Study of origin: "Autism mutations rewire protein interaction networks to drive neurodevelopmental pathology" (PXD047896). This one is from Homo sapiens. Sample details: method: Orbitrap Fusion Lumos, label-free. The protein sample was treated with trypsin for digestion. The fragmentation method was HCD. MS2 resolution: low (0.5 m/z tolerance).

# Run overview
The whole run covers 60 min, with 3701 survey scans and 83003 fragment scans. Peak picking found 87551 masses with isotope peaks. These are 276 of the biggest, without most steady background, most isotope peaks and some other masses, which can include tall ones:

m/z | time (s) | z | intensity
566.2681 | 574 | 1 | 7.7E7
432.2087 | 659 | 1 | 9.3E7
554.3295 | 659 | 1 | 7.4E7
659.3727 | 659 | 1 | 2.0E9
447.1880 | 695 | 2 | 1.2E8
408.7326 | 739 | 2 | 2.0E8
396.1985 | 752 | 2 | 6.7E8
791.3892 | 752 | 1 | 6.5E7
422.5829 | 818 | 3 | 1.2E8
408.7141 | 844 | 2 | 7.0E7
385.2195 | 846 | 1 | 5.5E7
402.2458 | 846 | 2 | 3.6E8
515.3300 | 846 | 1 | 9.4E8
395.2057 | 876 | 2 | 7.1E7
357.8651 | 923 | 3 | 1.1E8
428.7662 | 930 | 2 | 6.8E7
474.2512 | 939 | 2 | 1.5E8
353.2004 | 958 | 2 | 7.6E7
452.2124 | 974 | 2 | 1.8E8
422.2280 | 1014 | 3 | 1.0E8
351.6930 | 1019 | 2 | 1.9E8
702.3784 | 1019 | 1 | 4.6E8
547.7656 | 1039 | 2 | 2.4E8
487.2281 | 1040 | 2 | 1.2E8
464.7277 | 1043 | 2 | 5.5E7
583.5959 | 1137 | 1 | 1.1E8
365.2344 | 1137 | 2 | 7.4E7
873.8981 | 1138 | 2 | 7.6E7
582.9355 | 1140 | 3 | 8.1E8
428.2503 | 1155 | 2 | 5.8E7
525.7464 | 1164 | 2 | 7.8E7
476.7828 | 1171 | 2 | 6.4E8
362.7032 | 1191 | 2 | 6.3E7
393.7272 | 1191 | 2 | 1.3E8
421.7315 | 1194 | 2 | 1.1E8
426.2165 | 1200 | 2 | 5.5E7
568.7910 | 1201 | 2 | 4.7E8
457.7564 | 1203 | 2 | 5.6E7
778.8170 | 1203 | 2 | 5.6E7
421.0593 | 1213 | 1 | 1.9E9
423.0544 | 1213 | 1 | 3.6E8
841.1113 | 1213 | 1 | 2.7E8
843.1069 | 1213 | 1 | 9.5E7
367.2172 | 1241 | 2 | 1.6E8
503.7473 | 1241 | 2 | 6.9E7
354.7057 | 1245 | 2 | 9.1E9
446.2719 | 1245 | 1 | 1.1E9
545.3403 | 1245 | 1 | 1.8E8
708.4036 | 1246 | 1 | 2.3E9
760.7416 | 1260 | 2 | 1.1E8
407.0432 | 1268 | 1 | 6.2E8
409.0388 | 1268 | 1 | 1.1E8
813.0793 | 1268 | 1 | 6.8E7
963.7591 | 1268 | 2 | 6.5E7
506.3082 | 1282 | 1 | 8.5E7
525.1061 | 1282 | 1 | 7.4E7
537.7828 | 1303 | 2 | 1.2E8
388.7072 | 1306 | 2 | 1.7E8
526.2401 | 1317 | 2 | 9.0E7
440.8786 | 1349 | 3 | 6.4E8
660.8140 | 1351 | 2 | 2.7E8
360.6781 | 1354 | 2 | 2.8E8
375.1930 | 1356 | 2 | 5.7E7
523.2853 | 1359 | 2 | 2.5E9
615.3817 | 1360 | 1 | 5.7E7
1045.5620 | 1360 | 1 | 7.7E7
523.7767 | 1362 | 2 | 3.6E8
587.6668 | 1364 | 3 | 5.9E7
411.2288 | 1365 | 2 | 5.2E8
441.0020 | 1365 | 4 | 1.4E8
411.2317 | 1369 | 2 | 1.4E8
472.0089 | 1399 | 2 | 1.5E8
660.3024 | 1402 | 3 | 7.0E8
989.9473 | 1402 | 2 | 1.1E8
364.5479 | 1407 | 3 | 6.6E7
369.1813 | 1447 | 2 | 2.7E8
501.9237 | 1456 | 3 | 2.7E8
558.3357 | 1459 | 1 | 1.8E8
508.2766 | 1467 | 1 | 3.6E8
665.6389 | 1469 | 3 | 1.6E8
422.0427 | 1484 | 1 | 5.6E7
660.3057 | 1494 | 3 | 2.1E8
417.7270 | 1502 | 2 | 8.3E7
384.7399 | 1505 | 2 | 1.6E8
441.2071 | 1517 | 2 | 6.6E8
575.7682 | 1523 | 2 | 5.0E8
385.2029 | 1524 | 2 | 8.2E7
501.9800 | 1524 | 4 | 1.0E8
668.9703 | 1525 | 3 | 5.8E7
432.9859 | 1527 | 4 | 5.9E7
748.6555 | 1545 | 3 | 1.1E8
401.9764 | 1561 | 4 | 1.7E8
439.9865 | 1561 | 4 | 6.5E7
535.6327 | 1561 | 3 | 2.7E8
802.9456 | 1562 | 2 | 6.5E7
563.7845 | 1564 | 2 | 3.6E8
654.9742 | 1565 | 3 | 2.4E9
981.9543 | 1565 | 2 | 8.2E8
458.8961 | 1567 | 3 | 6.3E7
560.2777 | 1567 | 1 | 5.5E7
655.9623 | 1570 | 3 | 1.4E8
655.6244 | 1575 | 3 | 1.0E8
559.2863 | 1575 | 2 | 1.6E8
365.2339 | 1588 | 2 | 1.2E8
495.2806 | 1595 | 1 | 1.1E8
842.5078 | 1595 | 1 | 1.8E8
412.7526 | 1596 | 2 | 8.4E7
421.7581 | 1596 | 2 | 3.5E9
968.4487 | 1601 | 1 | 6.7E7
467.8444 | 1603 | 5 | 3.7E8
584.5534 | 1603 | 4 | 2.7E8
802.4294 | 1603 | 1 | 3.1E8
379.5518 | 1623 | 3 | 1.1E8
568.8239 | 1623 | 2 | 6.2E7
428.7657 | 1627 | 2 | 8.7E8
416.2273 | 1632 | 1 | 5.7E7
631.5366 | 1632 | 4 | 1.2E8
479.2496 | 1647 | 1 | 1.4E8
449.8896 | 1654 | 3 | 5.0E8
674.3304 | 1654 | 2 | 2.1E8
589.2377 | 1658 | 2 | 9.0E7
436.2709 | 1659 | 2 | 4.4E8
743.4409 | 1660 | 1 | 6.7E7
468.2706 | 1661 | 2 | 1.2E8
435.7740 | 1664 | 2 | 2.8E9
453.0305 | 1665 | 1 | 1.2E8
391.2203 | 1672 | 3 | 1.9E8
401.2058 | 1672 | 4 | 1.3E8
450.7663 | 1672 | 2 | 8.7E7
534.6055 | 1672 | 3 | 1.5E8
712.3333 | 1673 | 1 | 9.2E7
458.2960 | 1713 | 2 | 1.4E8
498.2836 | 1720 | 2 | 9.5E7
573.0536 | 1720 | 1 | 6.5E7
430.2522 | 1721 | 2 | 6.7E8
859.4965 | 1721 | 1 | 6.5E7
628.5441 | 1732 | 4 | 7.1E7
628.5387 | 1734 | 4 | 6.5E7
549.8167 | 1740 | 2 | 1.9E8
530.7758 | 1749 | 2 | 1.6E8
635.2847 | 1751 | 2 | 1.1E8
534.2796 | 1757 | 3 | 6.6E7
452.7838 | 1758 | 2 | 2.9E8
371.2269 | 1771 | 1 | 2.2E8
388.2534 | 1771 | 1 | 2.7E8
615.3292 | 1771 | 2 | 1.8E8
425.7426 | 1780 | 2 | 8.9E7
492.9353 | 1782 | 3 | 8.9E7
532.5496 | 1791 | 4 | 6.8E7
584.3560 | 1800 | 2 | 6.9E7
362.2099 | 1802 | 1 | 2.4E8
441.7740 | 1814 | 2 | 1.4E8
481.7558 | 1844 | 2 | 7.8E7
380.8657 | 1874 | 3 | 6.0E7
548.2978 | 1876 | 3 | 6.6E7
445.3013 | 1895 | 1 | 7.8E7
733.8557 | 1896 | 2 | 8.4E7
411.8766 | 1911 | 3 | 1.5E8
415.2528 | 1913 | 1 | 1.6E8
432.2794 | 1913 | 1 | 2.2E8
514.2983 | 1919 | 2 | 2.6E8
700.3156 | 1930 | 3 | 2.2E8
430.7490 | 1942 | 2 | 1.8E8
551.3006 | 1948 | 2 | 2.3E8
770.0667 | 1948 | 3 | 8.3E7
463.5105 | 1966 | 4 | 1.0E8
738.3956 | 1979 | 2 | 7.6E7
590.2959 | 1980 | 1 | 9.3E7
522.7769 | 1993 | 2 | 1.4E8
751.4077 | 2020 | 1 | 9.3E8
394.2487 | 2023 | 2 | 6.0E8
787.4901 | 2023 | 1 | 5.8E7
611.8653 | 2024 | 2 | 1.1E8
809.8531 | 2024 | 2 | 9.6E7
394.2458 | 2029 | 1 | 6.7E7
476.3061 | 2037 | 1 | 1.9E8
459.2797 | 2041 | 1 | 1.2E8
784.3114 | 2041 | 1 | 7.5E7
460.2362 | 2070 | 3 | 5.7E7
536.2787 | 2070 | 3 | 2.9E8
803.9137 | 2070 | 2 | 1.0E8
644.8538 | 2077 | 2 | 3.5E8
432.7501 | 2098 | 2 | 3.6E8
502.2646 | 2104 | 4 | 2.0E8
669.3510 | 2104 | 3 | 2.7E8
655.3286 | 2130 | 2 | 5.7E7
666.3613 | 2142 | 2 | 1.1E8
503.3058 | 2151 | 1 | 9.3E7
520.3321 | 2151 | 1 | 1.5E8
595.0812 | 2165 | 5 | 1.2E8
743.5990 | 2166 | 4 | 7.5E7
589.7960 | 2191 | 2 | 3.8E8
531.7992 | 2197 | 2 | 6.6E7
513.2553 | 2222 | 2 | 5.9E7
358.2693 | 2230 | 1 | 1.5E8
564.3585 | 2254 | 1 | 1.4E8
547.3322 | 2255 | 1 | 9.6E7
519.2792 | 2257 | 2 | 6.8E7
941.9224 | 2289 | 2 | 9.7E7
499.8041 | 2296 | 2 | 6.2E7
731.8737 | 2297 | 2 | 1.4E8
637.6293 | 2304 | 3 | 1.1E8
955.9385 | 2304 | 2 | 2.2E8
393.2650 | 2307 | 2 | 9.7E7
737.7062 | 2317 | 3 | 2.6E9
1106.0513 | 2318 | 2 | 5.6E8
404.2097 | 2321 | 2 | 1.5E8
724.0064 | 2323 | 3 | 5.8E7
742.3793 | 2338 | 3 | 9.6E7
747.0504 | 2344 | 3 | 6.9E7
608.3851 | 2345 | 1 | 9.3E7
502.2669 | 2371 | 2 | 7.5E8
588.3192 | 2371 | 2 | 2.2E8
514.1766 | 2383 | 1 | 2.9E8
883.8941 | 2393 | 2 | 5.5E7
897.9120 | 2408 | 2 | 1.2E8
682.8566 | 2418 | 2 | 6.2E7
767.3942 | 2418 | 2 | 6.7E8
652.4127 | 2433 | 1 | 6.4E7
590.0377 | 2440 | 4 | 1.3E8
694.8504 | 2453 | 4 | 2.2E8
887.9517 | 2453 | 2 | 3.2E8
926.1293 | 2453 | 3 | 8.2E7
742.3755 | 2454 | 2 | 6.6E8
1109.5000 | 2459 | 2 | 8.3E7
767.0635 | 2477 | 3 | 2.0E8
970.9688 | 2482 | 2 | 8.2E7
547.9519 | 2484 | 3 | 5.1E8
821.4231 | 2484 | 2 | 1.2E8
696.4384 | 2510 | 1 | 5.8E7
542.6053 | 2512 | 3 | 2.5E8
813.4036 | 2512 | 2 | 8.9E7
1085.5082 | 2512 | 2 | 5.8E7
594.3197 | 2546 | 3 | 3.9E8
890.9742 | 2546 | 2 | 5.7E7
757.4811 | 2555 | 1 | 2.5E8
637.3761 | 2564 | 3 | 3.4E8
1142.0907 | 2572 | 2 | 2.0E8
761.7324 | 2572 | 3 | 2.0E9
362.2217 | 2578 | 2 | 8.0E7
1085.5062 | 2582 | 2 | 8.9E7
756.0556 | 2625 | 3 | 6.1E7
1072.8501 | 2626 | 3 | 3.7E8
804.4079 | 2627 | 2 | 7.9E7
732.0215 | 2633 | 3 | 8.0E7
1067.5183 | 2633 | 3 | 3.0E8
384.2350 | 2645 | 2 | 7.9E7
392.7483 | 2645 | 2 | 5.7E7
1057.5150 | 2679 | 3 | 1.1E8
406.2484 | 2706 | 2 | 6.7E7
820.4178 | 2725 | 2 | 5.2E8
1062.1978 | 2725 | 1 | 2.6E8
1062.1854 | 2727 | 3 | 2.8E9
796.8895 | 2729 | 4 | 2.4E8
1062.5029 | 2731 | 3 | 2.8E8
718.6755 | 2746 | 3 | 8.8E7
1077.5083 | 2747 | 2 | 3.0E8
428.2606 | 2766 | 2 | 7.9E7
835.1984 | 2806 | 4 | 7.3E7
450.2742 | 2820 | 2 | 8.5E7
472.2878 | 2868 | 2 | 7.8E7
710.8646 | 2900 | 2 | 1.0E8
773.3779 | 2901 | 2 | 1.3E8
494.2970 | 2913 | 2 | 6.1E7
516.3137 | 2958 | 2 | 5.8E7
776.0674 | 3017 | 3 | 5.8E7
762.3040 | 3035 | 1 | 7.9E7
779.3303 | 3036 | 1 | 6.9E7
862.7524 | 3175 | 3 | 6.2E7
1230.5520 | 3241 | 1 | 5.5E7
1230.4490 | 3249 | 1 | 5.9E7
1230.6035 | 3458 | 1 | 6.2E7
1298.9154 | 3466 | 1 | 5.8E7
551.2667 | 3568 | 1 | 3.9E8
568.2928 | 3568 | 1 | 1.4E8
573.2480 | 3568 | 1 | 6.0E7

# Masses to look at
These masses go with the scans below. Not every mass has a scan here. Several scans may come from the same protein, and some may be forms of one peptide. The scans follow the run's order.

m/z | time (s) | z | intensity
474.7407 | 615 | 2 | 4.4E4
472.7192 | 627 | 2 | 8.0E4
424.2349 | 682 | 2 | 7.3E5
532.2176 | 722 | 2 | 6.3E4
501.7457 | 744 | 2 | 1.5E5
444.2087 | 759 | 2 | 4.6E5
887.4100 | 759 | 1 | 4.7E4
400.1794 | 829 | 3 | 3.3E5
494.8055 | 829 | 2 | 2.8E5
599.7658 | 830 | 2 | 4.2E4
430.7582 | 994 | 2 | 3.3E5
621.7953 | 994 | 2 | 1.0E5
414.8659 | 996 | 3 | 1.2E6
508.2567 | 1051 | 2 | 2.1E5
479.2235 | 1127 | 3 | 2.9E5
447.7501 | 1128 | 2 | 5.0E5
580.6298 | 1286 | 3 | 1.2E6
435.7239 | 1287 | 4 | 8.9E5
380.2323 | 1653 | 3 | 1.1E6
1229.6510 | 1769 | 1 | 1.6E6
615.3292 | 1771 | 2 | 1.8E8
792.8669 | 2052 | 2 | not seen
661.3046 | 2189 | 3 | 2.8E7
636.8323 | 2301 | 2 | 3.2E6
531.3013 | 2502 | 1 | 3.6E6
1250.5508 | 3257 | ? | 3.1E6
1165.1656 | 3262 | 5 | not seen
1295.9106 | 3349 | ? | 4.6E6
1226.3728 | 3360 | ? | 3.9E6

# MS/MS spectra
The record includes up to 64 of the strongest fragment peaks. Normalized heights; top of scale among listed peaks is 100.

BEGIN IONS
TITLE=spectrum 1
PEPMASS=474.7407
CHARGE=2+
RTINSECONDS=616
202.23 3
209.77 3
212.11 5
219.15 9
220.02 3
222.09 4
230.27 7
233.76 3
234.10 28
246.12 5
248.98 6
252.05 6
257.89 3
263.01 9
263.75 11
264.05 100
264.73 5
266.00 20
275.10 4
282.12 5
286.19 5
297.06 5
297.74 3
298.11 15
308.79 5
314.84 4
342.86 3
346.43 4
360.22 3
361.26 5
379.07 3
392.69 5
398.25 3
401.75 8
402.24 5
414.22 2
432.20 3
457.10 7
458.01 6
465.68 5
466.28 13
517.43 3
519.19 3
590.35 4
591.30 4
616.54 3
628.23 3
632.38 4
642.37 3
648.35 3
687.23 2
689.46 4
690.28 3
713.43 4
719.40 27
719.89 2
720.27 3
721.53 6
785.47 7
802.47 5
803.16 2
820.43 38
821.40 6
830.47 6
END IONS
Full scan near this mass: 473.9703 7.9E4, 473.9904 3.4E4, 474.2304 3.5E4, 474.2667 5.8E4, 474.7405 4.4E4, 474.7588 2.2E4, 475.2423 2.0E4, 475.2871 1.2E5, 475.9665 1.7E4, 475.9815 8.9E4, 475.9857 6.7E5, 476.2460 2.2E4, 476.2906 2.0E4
Ranking: {"QTSDRVDK": 0.99}
Marked peaks: 361.26 y3; 517.43 y4; 632.38 y5; 719.40 y6; 820.43 y7; 230.27 b2; 432.20 b4; 212.11 b2-H2O; 414.22 b4-H2O; 785.47 b7-NH3; 202.23 a2; 821.40 y7+i

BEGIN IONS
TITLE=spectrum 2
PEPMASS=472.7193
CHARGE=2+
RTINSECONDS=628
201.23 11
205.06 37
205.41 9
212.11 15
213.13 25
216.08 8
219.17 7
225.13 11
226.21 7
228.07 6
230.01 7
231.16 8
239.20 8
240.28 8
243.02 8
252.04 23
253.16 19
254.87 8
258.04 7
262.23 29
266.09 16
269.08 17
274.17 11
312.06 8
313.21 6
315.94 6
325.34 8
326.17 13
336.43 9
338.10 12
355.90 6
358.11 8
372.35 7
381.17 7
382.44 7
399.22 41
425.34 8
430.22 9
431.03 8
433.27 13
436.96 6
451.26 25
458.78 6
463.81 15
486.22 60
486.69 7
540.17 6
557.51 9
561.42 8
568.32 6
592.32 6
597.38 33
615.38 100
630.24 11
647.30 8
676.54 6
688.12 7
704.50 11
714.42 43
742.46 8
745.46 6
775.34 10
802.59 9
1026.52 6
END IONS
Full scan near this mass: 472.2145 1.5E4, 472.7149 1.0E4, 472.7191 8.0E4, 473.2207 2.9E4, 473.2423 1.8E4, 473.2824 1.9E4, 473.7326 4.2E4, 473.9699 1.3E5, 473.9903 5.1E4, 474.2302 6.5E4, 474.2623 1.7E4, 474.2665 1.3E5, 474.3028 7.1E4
Ranking: {"ETVESHDK": 0.99}
Marked peaks: 262.23 y2; 399.22 y3; 486.22 y4; 615.38 y5; 714.42 y6; 231.16 b2; 381.17 y3-H2O; 213.13 b2-H2O; 463.81 precursor-H2O(2+)

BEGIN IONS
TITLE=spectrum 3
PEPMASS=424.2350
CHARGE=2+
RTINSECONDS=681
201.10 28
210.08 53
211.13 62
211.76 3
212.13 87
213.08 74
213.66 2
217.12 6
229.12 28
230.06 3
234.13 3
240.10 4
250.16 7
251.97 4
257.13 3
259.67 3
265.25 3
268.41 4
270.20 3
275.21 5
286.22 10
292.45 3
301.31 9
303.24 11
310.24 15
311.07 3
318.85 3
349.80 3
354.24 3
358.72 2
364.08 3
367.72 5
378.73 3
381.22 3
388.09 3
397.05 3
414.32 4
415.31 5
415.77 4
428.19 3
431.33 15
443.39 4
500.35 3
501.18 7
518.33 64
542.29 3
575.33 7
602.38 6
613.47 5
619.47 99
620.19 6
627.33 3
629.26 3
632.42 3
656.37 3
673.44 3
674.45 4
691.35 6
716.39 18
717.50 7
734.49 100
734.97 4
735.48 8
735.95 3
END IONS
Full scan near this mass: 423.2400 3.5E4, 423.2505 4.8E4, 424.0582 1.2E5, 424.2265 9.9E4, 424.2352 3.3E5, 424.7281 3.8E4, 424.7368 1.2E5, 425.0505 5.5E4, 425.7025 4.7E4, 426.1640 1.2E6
Ranking: {"LDTSQKR": 0.99}
Marked peaks: 303.24 y2; 431.33 y3; 518.33 y4; 619.47 y5; 310.24 y5(2+); 734.49 y6; 229.12 b2; 673.44 b6; 286.22 y2-NH3; 414.32 y3-NH3; 500.35 y4-H2O; 602.38 y5-NH3; 301.31 y5-H2O(2+); 716.39 y6-H2O; 211.13 b2-H2O; 656.37 b6-NH3; 201.10 a2; 717.50 y6-H2O+i

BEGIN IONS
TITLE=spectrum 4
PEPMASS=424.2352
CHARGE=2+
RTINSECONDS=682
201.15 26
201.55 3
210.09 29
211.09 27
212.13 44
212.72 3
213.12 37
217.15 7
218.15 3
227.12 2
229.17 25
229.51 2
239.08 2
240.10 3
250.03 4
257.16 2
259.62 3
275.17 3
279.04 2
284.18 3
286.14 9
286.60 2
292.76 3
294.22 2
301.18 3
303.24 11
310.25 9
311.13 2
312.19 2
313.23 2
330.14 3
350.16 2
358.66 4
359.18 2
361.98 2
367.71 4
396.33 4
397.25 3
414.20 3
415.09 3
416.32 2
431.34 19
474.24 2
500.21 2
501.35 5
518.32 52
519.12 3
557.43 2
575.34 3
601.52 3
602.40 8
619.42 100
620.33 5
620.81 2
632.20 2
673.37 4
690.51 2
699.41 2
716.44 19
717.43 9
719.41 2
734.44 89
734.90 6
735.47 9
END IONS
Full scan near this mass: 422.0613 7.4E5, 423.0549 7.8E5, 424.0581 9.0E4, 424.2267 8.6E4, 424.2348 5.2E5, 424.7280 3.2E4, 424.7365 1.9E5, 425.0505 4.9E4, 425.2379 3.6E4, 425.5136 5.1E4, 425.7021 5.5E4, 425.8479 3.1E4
Same precursor as scan 3 and at about the same time. Shared peaks include scan 3's b2, b6, y2, y3, y4, y5, y5(2+) and y6.
Ranking: {"LDTSQKR": 0.99}
Marked peaks: 303.24 y2; 431.34 y3; 518.32 y4; 619.42 y5; 310.25 y5(2+); 734.44 y6; 367.71 y6(2+); 229.17 b2; 330.14 b3; 673.37 b6; 286.14 y2-NH3; 501.35 y4-NH3; 602.40 y5-NH3; 716.44 y6-H2O; 312.19 b3-H2O; 201.15 a2; 519.12 y4+i; 620.33 y5+i

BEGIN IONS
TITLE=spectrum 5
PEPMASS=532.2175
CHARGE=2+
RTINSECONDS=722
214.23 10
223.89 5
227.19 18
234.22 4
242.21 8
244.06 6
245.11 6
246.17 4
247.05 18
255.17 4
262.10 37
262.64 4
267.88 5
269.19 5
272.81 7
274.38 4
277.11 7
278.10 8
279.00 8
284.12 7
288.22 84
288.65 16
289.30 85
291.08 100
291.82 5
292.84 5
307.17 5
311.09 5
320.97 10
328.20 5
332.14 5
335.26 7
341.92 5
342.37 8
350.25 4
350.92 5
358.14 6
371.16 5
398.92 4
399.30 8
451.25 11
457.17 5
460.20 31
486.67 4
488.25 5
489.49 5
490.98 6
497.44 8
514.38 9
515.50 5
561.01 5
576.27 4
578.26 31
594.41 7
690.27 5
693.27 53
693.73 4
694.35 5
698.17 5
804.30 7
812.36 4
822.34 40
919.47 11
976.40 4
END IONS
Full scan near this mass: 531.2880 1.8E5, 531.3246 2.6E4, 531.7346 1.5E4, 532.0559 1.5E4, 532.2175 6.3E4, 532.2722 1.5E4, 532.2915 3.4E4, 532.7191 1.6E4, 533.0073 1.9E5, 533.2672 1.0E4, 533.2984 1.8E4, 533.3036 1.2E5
Ranking: {"SGPEDSNDSR": 0.99}
Marked peaks: 262.10 y2; 578.26 y5; 693.27 y6; 822.34 y7; 919.47 y8; 460.20 y8(2+); 976.40 y9; 242.21 b3; 371.16 b4; 245.11 y2-NH3; 804.30 y7-H2O; 451.25 y8-H2O(2+); 214.23 a3

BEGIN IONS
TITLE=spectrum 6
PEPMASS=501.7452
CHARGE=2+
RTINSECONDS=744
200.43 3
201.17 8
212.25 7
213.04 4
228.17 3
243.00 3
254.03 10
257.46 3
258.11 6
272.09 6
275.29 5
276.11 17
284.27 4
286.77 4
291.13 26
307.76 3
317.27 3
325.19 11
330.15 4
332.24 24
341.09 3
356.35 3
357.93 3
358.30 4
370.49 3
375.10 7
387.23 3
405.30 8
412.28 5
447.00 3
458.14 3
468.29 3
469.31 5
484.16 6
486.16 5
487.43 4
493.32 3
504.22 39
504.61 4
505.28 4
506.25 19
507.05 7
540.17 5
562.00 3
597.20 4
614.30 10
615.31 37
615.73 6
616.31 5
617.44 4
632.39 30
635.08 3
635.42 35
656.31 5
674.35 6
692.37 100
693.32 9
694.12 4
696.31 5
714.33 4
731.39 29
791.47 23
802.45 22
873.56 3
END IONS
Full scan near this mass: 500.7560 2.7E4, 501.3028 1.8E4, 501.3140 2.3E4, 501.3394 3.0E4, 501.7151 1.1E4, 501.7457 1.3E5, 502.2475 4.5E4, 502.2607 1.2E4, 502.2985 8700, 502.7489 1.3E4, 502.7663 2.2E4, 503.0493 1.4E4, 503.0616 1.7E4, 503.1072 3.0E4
Ranking: {"EAAVQGDGQK": 0.99}
Marked peaks: 275.29 y2; 332.24 y3; 504.22 y5; 632.39 y6; 731.39 y7; 802.45 y8; 873.56 y9; 201.17 b2; 272.09 b3; 614.30 y6-H2O; 615.31 y6-NH3; 254.03 b3-H2O

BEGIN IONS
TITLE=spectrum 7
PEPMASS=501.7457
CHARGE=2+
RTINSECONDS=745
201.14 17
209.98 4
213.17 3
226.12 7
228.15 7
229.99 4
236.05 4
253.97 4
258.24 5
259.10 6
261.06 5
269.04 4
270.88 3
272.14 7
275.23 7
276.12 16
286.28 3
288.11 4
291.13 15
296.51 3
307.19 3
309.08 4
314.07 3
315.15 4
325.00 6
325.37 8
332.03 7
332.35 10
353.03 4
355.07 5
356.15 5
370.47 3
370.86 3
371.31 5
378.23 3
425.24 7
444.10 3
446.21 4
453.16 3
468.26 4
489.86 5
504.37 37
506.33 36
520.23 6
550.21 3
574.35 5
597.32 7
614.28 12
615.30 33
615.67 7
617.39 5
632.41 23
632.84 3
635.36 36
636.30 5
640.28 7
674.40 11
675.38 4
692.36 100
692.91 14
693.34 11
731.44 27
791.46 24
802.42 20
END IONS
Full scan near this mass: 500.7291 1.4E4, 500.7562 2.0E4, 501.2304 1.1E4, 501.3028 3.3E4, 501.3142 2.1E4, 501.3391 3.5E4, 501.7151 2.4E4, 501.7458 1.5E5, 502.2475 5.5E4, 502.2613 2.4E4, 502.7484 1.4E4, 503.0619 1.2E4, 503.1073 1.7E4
Same precursor as scan 6 and at about the same time. Shared peaks include that scan's b2, b3, y2, y3, y5, y6, y7 and y8.
Ranking: {"EAAVQGDGQK": 0.99}
Marked peaks: 275.23 y2; 332.35 y3; 504.37 y5; 632.41 y6; 731.44 y7; 802.42 y8; 201.14 b2; 272.14 b3; 371.31 b4; 258.24 y2-NH3; 614.28 y6-H2O; 615.30 y6-NH3

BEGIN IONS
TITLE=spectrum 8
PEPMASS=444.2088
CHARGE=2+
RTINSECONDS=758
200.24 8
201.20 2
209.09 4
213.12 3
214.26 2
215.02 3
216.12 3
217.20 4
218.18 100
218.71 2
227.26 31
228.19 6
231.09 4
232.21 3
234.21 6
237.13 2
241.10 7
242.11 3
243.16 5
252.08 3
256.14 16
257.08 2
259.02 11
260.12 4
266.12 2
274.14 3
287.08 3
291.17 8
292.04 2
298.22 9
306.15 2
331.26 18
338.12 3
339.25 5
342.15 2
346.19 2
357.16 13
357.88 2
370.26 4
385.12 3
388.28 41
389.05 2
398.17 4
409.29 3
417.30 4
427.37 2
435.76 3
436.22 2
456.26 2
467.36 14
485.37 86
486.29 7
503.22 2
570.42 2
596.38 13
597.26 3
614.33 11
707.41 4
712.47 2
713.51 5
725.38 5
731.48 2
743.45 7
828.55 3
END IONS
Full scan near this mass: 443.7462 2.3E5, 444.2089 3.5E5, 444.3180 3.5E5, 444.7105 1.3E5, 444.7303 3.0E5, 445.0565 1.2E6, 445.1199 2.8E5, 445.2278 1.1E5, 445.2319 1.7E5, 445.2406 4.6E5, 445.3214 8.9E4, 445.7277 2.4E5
Ranking: {"GSEEPPGSK": 0.99}
Marked peaks: 234.21 y2; 291.17 y3; 388.28 y4; 485.37 y5; 614.33 y6; 743.45 y7; 274.14 b3; 217.20 y2-NH3; 370.26 y4-H2O; 467.36 y5-H2O; 596.38 y6-H2O; 725.38 y7-H2O; 256.14 b3-H2O; 385.12 b4-H2O; 486.29 y5+i

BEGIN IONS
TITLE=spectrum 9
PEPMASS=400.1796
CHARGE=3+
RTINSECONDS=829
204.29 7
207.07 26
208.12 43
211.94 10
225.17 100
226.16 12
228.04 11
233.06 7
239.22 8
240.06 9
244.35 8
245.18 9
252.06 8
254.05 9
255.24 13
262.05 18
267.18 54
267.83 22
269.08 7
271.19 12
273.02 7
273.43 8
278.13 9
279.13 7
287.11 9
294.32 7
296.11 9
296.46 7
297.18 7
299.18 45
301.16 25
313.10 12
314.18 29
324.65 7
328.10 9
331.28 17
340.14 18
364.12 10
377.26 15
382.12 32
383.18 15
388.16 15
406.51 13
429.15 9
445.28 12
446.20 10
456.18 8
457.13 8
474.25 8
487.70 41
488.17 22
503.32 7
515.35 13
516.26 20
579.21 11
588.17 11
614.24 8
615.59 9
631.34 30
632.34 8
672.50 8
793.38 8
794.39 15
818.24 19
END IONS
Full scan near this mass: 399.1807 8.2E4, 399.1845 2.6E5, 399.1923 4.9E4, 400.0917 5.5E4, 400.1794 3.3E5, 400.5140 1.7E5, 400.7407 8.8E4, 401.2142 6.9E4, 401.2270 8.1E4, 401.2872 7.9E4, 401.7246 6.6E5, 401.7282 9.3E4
Ranking: {"SHYYDSDRR": 0.99}
Marked peaks: 331.28 y2; 267.18 y4(2+); 406.51 y6(2+); 487.70 y7(2+); 225.17 b2; 388.16 b3; 377.26 b6(2+); 207.07 b2-H2O

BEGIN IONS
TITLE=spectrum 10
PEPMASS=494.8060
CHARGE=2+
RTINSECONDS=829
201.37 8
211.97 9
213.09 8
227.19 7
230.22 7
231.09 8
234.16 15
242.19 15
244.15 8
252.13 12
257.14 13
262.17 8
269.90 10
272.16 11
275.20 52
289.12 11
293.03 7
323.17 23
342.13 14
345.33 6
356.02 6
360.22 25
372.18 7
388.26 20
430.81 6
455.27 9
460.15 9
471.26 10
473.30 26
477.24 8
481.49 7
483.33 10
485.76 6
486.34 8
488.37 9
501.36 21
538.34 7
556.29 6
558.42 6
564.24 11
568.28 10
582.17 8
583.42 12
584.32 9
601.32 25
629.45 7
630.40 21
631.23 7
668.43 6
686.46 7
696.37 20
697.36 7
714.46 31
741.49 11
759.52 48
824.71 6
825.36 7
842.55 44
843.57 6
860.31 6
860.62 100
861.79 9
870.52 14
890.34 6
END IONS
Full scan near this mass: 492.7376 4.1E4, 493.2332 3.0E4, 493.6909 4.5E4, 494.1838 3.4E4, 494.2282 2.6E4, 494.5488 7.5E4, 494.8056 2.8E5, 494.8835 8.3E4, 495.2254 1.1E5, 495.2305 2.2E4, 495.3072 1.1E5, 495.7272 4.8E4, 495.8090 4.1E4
Ranking: {"KTEELLKK": 0.99}
Marked peaks: 275.20 y2; 388.26 y3; 501.36 y4; 630.40 y5; 759.52 y6; 860.62 y7; 430.81 y7(2+); 230.22 b2; 488.37 b4; 601.32 b5; 714.46 b6; 842.55 b7; 257.14 y2-H2O; 741.49 y6-H2O; 342.13 b3-NH3; 471.26 b4-NH3; 696.37 b6-H2O; 686.46 a6; 485.76 precursor-H2O(2+); 631.23 y5+i; 861.79 y7+i

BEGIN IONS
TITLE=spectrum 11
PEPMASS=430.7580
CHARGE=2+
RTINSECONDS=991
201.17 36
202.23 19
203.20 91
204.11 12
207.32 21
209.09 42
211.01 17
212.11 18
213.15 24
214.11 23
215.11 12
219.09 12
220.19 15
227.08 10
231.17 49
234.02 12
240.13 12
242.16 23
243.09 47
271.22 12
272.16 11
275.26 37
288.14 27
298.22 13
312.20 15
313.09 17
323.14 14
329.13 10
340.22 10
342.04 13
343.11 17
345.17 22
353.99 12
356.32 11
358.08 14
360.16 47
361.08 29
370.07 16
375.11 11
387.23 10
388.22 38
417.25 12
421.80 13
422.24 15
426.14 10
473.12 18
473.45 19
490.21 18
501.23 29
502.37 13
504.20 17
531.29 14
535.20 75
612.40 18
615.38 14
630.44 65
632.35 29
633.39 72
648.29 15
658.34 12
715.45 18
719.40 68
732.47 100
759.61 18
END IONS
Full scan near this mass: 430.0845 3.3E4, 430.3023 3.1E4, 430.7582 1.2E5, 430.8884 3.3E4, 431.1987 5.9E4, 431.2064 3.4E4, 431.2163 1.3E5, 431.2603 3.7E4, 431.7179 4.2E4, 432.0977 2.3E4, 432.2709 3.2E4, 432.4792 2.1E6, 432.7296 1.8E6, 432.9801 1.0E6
Against scan 10, the neutral mass is about 128.10 Da lighter. The peaks in common include that scan's y2, y3, y4, y5 and y6. Moved by the same mass: scan 10's b4 to 360.16 (b3 here), b5 to 473.12 (b4 here).
Ranking: {"TEELLKK": 0.90}
Marked peaks: 275.26 y2; 388.22 y3; 501.23 y4; 630.44 y5; 759.61 y6; 231.17 b2; 360.16 b3; 473.12 b4; 213.15 b2-H2O; 203.20 a2; 421.80 precursor-H2O(2+)

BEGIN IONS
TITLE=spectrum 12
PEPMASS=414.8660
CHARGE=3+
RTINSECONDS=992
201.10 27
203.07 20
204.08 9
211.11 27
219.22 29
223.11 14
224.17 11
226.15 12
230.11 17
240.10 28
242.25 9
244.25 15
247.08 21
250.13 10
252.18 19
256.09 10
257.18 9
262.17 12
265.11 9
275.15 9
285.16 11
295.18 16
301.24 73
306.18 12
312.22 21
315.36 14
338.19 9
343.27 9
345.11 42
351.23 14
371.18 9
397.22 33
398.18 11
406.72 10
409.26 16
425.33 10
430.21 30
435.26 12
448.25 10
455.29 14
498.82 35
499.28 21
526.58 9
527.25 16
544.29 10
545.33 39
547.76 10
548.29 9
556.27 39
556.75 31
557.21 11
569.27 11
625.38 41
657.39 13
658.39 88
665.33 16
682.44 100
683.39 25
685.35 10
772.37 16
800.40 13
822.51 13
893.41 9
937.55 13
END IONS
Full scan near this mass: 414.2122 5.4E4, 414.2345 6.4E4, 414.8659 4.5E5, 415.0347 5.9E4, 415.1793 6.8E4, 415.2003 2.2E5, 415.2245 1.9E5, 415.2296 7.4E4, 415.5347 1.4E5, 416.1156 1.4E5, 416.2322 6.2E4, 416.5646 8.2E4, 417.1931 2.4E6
Ranking: {"MDSARPC(cam)LHR": 0.99}
Marked peaks: 312.22 y2; 425.33 y3; 682.44 y5; 455.29 y7(2+); 498.82 y8(2+); 556.27 y9(2+); 247.08 b2; 658.39 b6; 295.18 y2-NH3; 219.22 a2; 306.18 a3; 683.39 y5+i

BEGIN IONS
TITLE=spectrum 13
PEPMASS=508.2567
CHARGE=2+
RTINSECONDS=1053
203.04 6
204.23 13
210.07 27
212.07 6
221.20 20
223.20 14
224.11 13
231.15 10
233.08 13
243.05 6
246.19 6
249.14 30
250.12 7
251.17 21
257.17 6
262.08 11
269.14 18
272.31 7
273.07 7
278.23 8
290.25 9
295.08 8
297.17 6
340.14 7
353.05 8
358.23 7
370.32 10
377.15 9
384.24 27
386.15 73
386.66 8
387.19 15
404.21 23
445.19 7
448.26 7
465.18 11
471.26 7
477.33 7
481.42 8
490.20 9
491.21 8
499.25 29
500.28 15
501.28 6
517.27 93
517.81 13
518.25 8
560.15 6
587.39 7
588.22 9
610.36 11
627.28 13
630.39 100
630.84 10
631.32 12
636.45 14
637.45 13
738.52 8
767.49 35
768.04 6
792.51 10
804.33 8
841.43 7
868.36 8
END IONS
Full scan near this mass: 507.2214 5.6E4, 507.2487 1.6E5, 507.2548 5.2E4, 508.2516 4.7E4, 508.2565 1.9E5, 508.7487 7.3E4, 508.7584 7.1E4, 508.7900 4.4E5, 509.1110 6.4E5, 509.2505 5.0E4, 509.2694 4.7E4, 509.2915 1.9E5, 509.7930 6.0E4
Ranking: {"(pyro)-QHHLLNDR": 0.90}
Marked peaks: 290.25 y2; 404.21 y3; 517.27 y4; 630.39 y5; 767.49 y6; 384.24 y6(2+); 249.14 b2; 386.15 b3; 841.43 b7; 273.07 y2-NH3; 231.15 b2-H2O; 221.20 a2; 358.23 a3; 471.26 a4

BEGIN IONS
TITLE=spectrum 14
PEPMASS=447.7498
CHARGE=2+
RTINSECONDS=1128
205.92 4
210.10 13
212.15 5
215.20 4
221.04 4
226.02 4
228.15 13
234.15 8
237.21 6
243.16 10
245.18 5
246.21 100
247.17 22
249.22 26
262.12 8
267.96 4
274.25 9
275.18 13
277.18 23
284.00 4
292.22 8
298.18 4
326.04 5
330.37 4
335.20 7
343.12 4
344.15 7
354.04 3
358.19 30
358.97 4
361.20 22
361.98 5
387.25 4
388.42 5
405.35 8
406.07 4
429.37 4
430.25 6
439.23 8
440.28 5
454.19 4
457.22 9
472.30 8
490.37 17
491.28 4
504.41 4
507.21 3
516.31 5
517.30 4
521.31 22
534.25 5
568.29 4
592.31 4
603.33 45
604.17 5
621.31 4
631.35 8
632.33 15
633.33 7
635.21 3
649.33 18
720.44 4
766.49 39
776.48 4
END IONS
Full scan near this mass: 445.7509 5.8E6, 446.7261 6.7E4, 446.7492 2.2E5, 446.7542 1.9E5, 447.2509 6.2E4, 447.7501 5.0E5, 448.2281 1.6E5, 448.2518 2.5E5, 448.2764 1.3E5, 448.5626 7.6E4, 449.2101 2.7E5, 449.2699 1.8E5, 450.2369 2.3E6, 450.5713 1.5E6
Ranking: {"KYLEDVK": 0.99}
Marked peaks: 246.21 y2; 361.20 y3; 490.37 y4; 603.33 y5; 766.49 y6; 292.22 b2; 405.35 b3; 534.25 b4; 649.33 b5; 228.15 y2-H2O; 472.30 y4-H2O; 274.25 b2-H2O; 275.18 b2-NH3; 387.25 b3-H2O; 516.31 b4-H2O; 631.35 b5-H2O; 632.33 b5-NH3; 720.44 a6; 491.28 y4+i; 604.17 y5+i; 633.33 b5-NH3+i

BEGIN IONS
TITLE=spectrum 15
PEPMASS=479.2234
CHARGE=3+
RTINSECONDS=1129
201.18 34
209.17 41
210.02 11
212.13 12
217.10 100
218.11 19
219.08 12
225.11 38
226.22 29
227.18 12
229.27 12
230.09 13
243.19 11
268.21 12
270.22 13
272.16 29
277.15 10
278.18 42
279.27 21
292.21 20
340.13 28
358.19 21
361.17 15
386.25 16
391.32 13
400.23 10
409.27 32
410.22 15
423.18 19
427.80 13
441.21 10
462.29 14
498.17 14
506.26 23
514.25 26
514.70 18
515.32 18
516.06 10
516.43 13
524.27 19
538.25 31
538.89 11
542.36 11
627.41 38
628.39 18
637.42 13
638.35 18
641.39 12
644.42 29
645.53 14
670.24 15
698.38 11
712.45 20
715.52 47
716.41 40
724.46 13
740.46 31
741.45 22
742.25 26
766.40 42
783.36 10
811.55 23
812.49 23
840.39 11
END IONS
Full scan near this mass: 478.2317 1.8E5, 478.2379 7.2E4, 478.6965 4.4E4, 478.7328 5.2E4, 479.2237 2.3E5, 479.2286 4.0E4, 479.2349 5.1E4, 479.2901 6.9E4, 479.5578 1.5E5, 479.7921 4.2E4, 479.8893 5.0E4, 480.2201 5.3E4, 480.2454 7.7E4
Ranking: {"HSDTTKEVEMMK": 0.99}
Marked peaks: 278.18 y2; 409.27 y3; 538.25 y4; 766.40 y6; 498.17 y8(2+); 225.11 b2; 340.13 b3; 441.21 b4; 670.24 b6; 400.23 b7(2+); 423.18 b4-H2O; 524.27 b5-H2O; 514.25 b9(2+) or a5

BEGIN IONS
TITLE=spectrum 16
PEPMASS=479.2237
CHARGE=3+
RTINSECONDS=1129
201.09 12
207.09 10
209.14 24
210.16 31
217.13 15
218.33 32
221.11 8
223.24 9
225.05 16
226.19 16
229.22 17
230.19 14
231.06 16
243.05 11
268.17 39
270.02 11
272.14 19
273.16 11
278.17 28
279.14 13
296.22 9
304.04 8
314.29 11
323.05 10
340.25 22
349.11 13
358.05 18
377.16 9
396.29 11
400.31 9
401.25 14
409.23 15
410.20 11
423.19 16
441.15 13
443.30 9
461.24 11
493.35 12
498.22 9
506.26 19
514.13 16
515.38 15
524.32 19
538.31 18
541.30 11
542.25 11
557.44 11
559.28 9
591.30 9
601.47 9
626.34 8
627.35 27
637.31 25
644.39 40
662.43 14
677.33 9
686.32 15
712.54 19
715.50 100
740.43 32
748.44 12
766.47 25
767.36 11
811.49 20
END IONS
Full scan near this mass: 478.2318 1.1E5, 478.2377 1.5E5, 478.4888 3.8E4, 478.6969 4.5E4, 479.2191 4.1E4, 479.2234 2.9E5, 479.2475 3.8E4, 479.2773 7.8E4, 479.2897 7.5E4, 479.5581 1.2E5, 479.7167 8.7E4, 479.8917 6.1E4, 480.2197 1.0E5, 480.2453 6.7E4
The same precursor as scan 15 and at about the same time. The peaks in common include that scan's b3, b4, b7(2+), y2, y3, y4, y6 and y8(2+).
Ranking: {"HSDTTKEVEMMK": 0.99}
Marked peaks: 278.17 y2; 409.23 y3; 538.31 y4; 637.31 y5; 766.47 y6; 498.22 y8(2+); 225.05 b2; 340.25 b3; 441.15 b4; 400.31 b7(2+); 207.09 b2-H2O; 423.19 b4-H2O; 767.36 y6+i

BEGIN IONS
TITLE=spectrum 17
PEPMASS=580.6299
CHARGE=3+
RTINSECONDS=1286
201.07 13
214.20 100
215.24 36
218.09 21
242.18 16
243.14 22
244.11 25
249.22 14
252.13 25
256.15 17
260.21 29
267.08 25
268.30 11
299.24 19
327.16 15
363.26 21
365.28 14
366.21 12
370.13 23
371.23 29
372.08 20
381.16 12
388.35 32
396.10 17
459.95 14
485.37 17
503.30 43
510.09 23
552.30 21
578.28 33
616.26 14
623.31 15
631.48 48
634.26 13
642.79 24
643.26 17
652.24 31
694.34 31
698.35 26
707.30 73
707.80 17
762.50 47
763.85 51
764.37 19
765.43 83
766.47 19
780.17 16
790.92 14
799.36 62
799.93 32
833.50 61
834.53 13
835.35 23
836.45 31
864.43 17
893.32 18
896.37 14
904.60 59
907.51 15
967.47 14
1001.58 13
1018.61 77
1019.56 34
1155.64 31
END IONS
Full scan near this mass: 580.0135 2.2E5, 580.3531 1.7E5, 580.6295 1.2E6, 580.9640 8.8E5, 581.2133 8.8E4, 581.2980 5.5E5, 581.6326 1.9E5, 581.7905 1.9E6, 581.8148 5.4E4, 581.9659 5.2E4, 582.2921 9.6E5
Ranking: {"AAALEEHNAAMKDQLK": 0.99}
Marked peaks: 260.21 y2; 388.35 y3; 503.30 y4; 631.48 y5; 762.50 y6; 833.50 y7; 904.60 y8; 1018.61 y9; 510.09 y9(2+); 1155.64 y10; 578.28 y10(2+); 642.79 y11(2+); 707.30 y12(2+); 763.85 y13(2+); 799.36 y14(2+); 214.20 b3; 836.45 b8; 907.51 b9; 485.37 y4-H2O; 1001.58 y9-NH3; 299.24 a4; 834.53 y7+i; 1019.56 y9+i

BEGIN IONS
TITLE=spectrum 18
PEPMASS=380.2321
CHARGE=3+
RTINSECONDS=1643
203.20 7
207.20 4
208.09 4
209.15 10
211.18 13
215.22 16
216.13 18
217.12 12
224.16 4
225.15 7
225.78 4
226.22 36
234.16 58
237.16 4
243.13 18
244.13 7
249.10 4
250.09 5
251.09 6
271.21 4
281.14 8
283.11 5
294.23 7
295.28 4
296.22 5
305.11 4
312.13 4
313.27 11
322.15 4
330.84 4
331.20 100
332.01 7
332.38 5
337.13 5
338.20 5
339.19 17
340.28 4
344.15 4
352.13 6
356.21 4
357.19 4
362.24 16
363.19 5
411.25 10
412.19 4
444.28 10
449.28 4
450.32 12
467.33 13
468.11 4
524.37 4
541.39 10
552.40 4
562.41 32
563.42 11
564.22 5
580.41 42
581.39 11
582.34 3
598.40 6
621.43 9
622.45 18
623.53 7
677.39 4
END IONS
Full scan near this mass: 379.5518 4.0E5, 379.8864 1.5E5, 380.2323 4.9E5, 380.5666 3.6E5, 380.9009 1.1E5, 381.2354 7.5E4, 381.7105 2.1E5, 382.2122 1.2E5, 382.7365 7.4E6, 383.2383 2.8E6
Ranking: {"ELNKLPLPSK": 0.99}
Marked peaks: 234.16 y2; 331.20 y3; 444.28 y4; 541.39 y5; 271.21 y5(2+); 243.13 b2; 598.40 b5; 216.13 y2-H2O; 313.27 y3-H2O; 225.15 b2-H2O; 467.33 b4-H2O; 215.22 a2; 339.19 b3-H2O or b6-H2O(2+)

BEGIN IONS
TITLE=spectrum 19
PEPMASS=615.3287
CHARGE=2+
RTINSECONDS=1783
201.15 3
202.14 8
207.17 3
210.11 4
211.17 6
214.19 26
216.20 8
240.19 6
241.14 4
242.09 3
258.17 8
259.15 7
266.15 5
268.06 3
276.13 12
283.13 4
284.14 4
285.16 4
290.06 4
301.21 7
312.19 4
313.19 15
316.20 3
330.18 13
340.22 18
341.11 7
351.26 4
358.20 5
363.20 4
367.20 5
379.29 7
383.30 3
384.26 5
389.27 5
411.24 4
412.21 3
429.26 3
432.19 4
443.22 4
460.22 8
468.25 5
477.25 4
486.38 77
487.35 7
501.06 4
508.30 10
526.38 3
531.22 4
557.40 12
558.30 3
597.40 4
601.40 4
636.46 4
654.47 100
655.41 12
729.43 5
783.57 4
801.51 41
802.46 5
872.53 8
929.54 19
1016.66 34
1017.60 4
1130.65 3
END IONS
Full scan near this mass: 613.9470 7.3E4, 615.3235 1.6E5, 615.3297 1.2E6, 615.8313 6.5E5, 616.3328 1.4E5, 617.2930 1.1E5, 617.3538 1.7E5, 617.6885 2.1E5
Ranking: {"VNSGAFPAPIEK": 0.99}
Marked peaks: 276.13 y2; 389.27 y3; 486.38 y4; 557.40 y5; 654.47 y6; 801.51 y7; 872.53 y8; 929.54 y9; 1016.66 y10; 1130.65 y11; 214.19 b2; 301.21 b3; 358.20 b4; 429.26 b5; 258.17 y2-H2O; 468.25 y4-H2O; 636.46 y6-H2O; 783.57 y7-H2O; 283.13 b3-H2O; 340.22 b4-H2O; 411.24 b5-H2O; 330.18 a4; 487.35 y4+i; 802.46 y7+i; 1017.60 y10+i

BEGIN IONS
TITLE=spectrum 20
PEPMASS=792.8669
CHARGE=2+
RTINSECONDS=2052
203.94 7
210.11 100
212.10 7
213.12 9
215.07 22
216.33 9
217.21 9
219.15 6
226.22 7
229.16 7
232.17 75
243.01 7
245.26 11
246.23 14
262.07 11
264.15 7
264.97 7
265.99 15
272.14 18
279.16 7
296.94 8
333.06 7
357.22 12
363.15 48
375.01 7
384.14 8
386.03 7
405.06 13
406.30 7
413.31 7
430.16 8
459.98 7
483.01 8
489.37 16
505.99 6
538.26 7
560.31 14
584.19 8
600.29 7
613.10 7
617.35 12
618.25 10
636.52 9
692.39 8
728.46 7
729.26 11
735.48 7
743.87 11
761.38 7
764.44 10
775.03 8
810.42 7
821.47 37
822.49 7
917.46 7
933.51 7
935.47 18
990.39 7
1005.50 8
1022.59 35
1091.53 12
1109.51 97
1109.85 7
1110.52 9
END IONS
Ranking: {"AC(cam)MLSSNGFQNISR": 0.99}
Marked peaks: 262.07 y2; 489.37 y4; 617.35 y5; 821.47 y7; 935.47 y8; 1022.59 y9; 1109.51 y10; 232.17 b2; 363.15 b3; 245.26 y2-NH3; 357.22 y3-H2O; 600.29 y5-NH3; 917.46 y8-H2O; 1005.50 y9-NH3; 1091.53 y10-H2O; 764.44 y6 or b7; 822.49 y7+i

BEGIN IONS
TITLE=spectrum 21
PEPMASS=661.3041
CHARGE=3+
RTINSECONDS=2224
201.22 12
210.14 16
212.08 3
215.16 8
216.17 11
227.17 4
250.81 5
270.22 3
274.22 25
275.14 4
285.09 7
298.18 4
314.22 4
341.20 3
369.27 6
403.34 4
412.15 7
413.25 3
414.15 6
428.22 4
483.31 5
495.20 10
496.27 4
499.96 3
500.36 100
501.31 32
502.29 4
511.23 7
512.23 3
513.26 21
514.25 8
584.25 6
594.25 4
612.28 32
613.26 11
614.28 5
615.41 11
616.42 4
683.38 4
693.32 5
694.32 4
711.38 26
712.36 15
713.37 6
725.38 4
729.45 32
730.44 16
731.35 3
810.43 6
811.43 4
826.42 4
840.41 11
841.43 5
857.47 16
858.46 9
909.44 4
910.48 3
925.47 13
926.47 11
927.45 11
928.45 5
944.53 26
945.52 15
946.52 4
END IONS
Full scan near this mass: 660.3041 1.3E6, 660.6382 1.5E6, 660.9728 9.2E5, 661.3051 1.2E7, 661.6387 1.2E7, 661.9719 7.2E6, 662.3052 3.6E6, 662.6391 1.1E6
Ranking: no peptide assigned

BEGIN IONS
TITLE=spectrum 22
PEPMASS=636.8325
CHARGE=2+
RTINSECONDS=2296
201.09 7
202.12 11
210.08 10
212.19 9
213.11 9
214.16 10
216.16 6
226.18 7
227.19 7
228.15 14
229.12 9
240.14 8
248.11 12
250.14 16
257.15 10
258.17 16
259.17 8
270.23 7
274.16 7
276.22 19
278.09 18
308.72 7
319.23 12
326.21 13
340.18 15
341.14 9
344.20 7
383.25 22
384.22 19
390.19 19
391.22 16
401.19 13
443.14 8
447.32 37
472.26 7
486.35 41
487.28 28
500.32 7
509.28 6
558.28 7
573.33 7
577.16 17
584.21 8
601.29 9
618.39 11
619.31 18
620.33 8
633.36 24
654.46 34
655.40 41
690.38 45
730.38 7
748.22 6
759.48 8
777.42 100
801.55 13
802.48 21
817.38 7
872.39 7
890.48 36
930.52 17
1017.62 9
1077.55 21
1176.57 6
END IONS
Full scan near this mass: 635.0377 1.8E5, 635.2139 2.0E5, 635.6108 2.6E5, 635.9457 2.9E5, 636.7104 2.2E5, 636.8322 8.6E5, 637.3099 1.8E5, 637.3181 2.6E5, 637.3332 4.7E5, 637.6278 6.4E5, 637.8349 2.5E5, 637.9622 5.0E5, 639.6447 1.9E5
Against scan 19, this peptide measures about 43.01 Da heavier. Shared peaks include scan 19's y2, y4, y6, y7 and y8. Moved by the same mass: that scan's b2 to 257.15, b3 to 344.20, b4 to 401.19, b5 to 472.26.
Ranking: {"(carb)-VNSGAFPAPIEK": 0.90}
Marked peaks: 276.22 y2; 486.35 y4; 654.46 y6; 801.55 y7; 872.39 y8; 257.15 b2; 344.20 b3; 401.19 b4; 472.26 b5; 619.31 b6; 258.17 y2-H2O; 240.14 b2-NH3; 326.21 b3-H2O; 383.25 b4-H2O; 601.29 b6-H2O; 759.48 a8; 620.33 b6+i

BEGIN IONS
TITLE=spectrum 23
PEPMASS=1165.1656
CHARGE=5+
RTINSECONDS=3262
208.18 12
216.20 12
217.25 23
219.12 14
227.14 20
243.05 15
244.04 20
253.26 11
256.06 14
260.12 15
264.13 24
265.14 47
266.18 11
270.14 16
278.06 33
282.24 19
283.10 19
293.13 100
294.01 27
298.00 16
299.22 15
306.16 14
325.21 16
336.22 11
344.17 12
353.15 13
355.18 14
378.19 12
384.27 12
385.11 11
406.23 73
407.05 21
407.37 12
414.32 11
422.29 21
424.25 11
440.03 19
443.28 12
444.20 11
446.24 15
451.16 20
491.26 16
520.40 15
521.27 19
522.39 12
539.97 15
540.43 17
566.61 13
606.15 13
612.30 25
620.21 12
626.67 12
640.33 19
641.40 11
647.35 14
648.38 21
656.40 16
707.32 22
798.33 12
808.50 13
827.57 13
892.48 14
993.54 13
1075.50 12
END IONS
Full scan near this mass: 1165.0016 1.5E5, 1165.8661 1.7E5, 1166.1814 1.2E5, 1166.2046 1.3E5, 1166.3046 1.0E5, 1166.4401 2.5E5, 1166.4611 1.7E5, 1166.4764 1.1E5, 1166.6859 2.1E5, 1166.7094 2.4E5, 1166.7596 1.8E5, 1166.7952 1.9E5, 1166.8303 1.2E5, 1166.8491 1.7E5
Ranking: no peptide assigned

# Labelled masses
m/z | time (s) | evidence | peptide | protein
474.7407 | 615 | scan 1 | QTSDRVDK | DOCK6
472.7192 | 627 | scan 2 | ETVESHDK | ICE1
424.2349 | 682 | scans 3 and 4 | LDTSQKR | TSC1
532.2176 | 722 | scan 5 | SGPEDSNDSR | DOCK6
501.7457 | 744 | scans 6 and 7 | EAAVQGDGQK | ICE1
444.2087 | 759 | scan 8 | GSEEPPGSK | TSC1
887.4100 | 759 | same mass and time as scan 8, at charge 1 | GSEEPPGSK | TSC1
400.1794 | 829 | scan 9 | SHYYDSDRR | SETD2
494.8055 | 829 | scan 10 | KTEELLKK | TSC1
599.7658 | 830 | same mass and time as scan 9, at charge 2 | SHYYDSDRR | SETD2
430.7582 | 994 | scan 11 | TEELLKK | TSC1
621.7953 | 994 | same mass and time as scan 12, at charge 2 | MDSARPC(cam)LHR | TSC1
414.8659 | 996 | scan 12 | MDSARPC(cam)LHR | TSC1
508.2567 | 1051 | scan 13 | (pyro)-QHHLLNDR | TSC1
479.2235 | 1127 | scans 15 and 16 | HSDTTKEVEMMK | TSC1
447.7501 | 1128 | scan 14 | KYLEDVK | TSC1
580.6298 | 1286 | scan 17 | AAALEEHNAAMKDQLK | TSC1
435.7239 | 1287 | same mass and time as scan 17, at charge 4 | AAALEEHNAAMKDQLK | TSC1
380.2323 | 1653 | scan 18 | ELNKLPLPSK | TSC1
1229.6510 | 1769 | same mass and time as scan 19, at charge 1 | VNSGAFPAPIEK | -
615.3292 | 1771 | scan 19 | VNSGAFPAPIEK | -
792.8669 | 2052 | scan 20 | AC(cam)MLSSNGFQNISR | SETD2
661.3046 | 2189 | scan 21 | unknown | -
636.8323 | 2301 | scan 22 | (carb)-VNSGAFPAPIEK | -
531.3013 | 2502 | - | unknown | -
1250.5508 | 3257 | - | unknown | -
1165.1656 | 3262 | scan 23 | unknown | -
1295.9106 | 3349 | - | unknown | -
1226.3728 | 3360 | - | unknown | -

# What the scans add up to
- Scans 1 and 5: 2 peptides of Dedicator of cytokinesis protein 6 (DOCK6, Q96HP0). These scans cover residues 164-173 and 1362-1369 of its 2047 residues.
- Scans 2, 6 and 7: 2 peptides of Little elongation complex subunit 1 (ICE1, Q9Y2F5). These scans cover residues 974-983 and 1906-1913 of its 2266 residues.
- Scans 3, 4, 8, 10, 11, 12, 13, 14, 15, 16, 17 and 18: 10 peptides of Hamartin (TSC1, Q92574). These scans cover residues 425-451, 623-630, 663-672, 726-741, 870-881, 902-908 and 928-934 of its 1164 residues.
- Scans 9 and 20: 2 peptides of Histone-lysine N-methyltransferase SETD2 (SETD2, Q9BYW2). These scans cover residues 425-433 and 713-726 of its 2564 residues.